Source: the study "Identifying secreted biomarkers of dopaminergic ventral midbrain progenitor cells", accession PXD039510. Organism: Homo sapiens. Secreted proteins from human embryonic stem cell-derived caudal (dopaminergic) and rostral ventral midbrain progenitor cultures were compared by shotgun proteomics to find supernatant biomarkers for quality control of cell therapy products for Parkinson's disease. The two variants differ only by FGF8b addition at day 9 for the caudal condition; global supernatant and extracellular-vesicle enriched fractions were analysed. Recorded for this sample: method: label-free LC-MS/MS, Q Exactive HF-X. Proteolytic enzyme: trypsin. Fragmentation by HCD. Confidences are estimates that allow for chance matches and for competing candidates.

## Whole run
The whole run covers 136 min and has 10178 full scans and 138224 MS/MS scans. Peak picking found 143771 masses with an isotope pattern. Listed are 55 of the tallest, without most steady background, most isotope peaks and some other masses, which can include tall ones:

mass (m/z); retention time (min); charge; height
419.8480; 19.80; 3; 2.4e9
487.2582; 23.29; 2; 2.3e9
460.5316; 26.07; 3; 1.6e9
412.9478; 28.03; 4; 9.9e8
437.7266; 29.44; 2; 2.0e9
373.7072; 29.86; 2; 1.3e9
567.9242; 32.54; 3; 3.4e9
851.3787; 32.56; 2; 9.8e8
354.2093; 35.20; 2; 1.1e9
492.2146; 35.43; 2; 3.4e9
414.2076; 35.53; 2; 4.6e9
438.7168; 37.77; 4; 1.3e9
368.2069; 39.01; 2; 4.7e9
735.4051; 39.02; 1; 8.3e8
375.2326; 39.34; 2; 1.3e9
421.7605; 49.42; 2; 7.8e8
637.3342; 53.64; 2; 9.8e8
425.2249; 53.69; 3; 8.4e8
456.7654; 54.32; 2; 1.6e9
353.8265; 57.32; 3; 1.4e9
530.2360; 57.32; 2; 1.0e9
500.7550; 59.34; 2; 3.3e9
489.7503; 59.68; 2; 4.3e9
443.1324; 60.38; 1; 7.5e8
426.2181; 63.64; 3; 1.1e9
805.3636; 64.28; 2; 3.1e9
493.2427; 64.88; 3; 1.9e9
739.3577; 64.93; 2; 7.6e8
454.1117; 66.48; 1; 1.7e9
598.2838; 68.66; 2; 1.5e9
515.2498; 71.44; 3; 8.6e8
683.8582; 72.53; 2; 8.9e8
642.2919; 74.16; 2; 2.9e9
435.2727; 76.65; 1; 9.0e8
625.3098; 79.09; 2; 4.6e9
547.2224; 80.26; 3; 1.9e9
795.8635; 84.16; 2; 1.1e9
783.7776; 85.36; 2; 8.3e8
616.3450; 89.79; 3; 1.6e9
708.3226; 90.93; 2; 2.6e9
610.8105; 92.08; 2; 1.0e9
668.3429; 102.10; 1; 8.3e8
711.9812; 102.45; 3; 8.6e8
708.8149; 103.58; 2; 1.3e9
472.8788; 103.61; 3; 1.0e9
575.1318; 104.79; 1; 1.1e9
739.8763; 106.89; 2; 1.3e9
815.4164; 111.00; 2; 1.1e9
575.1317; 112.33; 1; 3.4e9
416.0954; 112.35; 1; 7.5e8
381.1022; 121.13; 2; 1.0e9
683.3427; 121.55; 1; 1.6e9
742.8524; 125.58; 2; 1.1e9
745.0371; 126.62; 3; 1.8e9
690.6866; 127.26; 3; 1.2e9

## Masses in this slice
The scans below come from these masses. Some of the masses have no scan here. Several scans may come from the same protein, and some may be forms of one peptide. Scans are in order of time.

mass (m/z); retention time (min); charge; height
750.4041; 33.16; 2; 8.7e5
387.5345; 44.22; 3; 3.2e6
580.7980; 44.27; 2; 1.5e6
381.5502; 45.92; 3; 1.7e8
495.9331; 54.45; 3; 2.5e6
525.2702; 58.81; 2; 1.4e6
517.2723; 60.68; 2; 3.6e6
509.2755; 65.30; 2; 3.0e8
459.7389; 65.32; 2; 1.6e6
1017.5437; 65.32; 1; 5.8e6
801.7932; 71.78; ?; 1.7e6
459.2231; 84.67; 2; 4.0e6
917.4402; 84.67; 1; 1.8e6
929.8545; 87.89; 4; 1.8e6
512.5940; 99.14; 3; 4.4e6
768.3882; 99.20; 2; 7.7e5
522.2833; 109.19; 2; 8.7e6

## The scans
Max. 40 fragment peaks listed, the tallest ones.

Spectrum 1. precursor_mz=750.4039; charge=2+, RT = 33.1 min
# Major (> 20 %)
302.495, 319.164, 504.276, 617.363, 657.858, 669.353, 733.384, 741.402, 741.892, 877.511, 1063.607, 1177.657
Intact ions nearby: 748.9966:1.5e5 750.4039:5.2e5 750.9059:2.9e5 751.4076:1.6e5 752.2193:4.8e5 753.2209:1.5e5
What it could be:
1) QGHNSVFLIK[Carbamidomethyl]GDK: 65%
2) something else: 35%
Interpreted peaks: 319.164: y3 | 504.276: y4 | 617.363: y5 | 877.511: y7 | 1063.607: y9 | 1177.657: y10 | 657.858: y11(2+) | 741.402: prec-18(2+) | 741.892: prec-17(2+)

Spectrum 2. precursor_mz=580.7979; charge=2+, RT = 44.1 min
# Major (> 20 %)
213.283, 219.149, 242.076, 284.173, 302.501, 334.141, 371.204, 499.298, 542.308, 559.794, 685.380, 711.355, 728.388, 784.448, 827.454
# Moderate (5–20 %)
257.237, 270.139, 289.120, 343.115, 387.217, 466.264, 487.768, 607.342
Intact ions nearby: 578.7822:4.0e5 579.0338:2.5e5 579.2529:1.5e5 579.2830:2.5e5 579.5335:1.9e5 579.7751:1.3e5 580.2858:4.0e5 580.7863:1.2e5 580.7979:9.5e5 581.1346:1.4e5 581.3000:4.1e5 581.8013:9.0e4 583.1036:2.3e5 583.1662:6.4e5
What it could be:
1) GEFVWK[Carbamyl]SHK: 90%
Interpreted peaks: 284.173: y2 | 371.204: y3 | 542.308: y4 | 728.388: y5 | 827.454: y6 | 487.768: y7(2+) | 334.141: b3 | 711.355: y5-17

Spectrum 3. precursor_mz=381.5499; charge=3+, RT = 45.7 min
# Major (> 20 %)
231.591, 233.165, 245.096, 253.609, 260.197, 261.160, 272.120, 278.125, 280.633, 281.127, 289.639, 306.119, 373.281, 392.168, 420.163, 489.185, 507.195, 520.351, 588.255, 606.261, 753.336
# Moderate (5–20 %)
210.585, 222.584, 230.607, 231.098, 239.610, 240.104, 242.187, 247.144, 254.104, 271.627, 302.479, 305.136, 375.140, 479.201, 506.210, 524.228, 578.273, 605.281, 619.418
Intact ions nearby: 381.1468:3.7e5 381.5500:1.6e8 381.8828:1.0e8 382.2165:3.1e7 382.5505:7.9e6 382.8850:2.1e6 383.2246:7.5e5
What it could be:
1) QGHNSVFLIK: 90%
Interpreted peaks: 260.197: y2 | 373.281: y3 | 520.351: y4 | 619.418: y5 | 524.228: b5 | 242.187: y2-18 | 305.136: b3-18 | 306.119: b3-17 | 420.163: b4-17 | 210.585: b4-17(2+) | 506.210: b5-18 | 507.195: b5-17 | 253.609: b5-18(2+) | 254.104: b5-17(2+) | 605.281: b6-18 | 606.261: b6-17 | 753.336: b7-17 | 233.165: FL-28 internal | 247.144: VF internal | 261.160: FL internal

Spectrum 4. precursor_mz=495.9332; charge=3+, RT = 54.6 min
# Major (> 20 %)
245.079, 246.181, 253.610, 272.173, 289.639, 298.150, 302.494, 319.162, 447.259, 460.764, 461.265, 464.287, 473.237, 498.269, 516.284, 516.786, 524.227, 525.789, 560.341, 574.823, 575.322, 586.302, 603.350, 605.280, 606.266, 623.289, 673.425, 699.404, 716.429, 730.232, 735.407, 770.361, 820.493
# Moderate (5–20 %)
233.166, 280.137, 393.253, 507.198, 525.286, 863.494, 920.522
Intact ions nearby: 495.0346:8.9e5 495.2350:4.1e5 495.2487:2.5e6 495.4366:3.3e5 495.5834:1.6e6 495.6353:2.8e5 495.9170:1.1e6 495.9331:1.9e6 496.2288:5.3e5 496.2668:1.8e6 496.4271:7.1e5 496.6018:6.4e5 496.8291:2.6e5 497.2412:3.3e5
What it could be:
1) QGHNSVFLIK[Carbamyl]GDK: 30%
2) something else: 70%
Interpreted peaks: 319.162: y3 | 603.350: y5 | 716.429: y6 | 863.494: y7 | 524.227: b5 | 623.289: b6 | 770.361: b7 | 473.237: y4-17 | 699.404: y6-17 | 516.786: y9-17(2+) | 507.198: b5-17 | 253.610: b5-18(2+) | 605.280: b6-18 | 606.266: b6-17 | 575.322: b10-18(2+) | 447.259: SVFL internal

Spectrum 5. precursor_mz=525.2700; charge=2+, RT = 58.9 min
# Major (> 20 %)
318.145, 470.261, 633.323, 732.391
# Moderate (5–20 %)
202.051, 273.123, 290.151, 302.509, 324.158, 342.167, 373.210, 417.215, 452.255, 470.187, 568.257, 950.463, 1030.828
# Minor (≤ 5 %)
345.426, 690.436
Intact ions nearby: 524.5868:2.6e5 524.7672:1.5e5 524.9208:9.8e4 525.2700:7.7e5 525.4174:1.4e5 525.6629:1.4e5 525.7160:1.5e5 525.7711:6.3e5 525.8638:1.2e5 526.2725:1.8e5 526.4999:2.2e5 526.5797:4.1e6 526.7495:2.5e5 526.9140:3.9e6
What it could be:
1) VW[Dioxidation]VYPPEK: 90%
Interpreted peaks: 373.210: y3 | 470.261: y4 | 633.323: y5 | 732.391: y6 | 950.463: y7 | 318.145: b2 | 417.215: b3 | 452.255: y4-18 | 290.151: a2 | 324.158: PPE internal

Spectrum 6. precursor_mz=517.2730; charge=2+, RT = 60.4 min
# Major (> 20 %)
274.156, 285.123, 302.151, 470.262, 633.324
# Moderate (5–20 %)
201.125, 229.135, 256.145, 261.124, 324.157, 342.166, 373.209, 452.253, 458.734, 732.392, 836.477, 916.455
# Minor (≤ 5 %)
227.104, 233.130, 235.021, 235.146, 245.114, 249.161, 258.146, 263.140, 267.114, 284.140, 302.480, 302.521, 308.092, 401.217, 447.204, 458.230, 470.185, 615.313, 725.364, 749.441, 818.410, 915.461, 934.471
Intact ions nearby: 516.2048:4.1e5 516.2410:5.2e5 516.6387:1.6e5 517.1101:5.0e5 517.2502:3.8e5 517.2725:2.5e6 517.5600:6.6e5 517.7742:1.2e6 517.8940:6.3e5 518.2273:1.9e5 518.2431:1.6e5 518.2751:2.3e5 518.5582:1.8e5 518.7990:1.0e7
Compared with scan 5, this peptide measures about 15.99 Da lighter. Shared peaks include scan 5's y3, y4, y5 and y6. Shifted by that mass: that scan's b2 to 302.151, b3 to 401.217, y7 to 934.471.
What it could be:
1) VW[Oxidation]VYPPEK: 90%
Interpreted peaks: 373.209: y3 | 470.262: y4 | 633.324: y5 | 732.392: y6 | 934.471: y7 | 302.151: b2 | 401.217: b3 | 258.146: y2-18 | 452.253: y4-18 | 615.313: y5-18 | 916.455: y7-18 | 458.734: y7-18(2+) | 284.140: b2-18 | 274.156: a2 | 227.104: PE internal | 233.130: YP-28 internal | 235.146: VY-28 internal | 261.124: YP internal | 263.140: VY internal | 324.157: PPE internal

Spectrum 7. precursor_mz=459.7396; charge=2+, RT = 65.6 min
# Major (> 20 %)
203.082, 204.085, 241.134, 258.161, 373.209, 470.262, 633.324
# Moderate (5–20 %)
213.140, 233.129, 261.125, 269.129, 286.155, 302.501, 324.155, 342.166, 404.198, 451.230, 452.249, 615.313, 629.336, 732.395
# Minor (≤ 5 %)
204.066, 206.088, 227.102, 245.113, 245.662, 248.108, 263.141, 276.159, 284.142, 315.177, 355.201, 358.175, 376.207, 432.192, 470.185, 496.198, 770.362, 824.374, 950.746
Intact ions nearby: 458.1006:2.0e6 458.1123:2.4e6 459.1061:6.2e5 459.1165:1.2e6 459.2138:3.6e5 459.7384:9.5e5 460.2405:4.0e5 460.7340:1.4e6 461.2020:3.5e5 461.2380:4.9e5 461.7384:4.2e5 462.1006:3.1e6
Relative to scan 6, the neutral mass is about 115.07 Da lighter. Recurring here: that scan's y3, y4, y5 and y6. Shifted by that mass: that scan's b3 to 286.155 (b2 here).
What it could be:
1) WVYPPEK: 99%
Interpreted peaks: 276.159: y2 | 373.209: y3 | 470.262: y4 | 633.324: y5 | 732.395: y6 | 286.155: b2 | 355.201: y3-18 | 452.249: y4-18 | 615.313: y5-18 | 258.161: a2 | 451.230: prec-17(2+) | 227.102: PE internal | 233.129: YP-28 internal | 261.125: YP internal | 263.141: VY internal | 324.155: PPE internal | 358.175: YPP internal

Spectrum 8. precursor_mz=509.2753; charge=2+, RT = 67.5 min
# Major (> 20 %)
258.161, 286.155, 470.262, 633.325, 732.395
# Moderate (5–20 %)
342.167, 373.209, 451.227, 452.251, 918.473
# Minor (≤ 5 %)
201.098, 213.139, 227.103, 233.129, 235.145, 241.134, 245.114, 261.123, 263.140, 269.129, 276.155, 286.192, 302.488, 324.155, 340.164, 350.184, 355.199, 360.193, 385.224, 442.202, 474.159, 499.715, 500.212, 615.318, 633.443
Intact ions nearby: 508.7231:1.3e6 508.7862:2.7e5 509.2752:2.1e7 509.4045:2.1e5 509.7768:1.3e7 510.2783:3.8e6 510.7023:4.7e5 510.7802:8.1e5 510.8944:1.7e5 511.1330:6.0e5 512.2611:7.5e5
Against scan 6, the neutral mass is about 16.00 Da lighter. Shared peaks include that scan's y3, y4, y5 and y6. Shifted by that mass: that scan's b2 to 286.155, b3 to 385.224, y7 to 918.473.
What it could be:
1) VWVYPPEK: 99%
Interpreted peaks: 276.155: y2 | 373.209: y3 | 470.262: y4 | 633.325: y5 | 732.395: y6 | 918.473: y7 | 286.155: b2 | 385.224: b3 | 355.199: y3-18 | 452.251: y4-18 | 615.318: y5-18 | 451.227: y7-17(2+) | 258.161: a2 | 227.103: PE internal | 233.129: YP-28 internal | 235.145: VY-28 internal | 261.123: YP internal | 263.140: VY internal | 324.155: PPE internal | 360.193: VYP internal

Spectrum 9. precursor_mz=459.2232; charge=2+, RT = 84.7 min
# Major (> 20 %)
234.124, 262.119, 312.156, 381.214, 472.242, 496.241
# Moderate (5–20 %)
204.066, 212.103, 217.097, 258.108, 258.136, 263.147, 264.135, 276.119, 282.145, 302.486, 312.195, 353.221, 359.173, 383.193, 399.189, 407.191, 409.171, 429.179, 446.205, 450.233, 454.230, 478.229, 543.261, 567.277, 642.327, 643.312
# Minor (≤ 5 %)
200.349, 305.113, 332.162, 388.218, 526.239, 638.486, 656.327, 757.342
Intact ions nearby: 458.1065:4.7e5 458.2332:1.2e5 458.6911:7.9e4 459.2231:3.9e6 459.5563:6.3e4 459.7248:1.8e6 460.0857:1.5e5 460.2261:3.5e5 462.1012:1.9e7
What it could be:
1) NFPSPVDAA: 99%
Interpreted peaks: 276.119: y3 | 472.242: y5 | 656.327: y7 | 262.119: b2 | 359.173: b3 | 446.205: b4 | 543.261: b5 | 642.327: b6 | 258.108: y3-18 | 454.230: y5-18 | 429.179: b4-17 | 234.124: a2 | 264.135: PSP-18 internal | 282.145: PSP internal | 312.156: PVD internal | 332.162: FPS internal | 381.214: PSPV internal | 383.193: PVDA internal | 399.189: SPVD internal | 496.241: PSPVD internal | 567.277: PSPVDA internal

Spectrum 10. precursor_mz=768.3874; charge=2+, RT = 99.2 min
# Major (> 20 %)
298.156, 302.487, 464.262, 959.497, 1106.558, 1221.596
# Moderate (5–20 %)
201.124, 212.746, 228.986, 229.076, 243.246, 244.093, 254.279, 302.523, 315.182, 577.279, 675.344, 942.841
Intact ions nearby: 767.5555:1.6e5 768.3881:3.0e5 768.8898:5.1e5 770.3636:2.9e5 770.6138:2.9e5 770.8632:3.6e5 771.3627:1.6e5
What it could be:
1) WKN[Deamidated]FPSPVDAAFR: 90%
Interpreted peaks: 464.262: y4 | 959.497: y9 | 1106.558: y10 | 1221.596: y11 | 675.344: y12(2+) | 315.182: b2 | 577.279: b4 | 298.156: b2-17

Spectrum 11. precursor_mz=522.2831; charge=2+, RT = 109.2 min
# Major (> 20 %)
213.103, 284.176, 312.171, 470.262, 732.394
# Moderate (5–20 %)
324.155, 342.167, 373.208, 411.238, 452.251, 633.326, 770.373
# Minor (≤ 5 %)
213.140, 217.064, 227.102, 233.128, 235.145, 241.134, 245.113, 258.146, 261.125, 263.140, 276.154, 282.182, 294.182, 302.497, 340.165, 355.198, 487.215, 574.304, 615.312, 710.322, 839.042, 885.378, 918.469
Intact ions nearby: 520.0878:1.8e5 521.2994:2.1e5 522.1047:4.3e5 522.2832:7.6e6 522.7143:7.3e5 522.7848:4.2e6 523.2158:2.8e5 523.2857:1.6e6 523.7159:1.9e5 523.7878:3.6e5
Compared with scan 8, the neutral mass is about 26.02 Da heavier. Shared peaks include scan 8's y2, y3, y4, y5, y6 and y7. Shifted by that mass: that scan's b2 to 312.171, b3 to 411.238.
What it could be:
1) [Delta:H(2)C(2)]-VWVYPPEK: 90%
Interpreted peaks: 276.154: y2 | 373.208: y3 | 470.262: y4 | 633.326: y5 | 732.394: y6 | 918.469: y7 | 312.171: b2 | 411.238: b3 | 574.304: b4 | 258.146: y2-18 | 355.198: y3-18 | 452.251: y4-18 | 615.312: y5-18 | 284.176: a2 | 227.102: PE internal | 233.128: YP-28 internal | 235.145: VY-28 internal | 261.125: YP internal | 263.140: VY internal | 324.155: PPE internal

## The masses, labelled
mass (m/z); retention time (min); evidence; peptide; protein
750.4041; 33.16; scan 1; QGHNSVFLIK[Carbamidomethyl]GDK (uncertain); HPX, if the peptide is right
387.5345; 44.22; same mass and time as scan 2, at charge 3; GEFVWK[Carbamyl]SHK; HPX
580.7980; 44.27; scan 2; GEFVWK[Carbamyl]SHK; HPX
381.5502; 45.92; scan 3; QGHNSVFLIK; HPX
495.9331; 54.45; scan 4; QGHNSVFLIK[Carbamyl]GDK (only a guess); HPX, if the peptide is right
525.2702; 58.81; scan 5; VW[Dioxidation]VYPPEK; HPX
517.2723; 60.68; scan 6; VW[Oxidation]VYPPEK; HPX
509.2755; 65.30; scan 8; VWVYPPEK; HPX
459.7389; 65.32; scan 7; WVYPPEK; HPX
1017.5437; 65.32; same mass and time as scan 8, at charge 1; VWVYPPEK; HPX
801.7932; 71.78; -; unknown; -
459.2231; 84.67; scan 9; NFPSPVDAA; HPX
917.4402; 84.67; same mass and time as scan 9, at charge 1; NFPSPVDAA; HPX
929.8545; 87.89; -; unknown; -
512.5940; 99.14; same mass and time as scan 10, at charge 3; WKN[Deamidated]FPSPVDAAFR; HPX
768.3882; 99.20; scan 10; WKN[Deamidated]FPSPVDAAFR; HPX
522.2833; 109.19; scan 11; [Delta:H(2)C(2)]-VWVYPPEK; HPX

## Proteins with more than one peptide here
- Scans 2, 3, 5, 6, 7, 8, 9, 10 and 11: 6 peptides of Hemopexin (HPX, P02790). These scans cover residues 72-80, 90-112 and 116-123 of its 462 residues. Scans 1 and 4 may belong here too.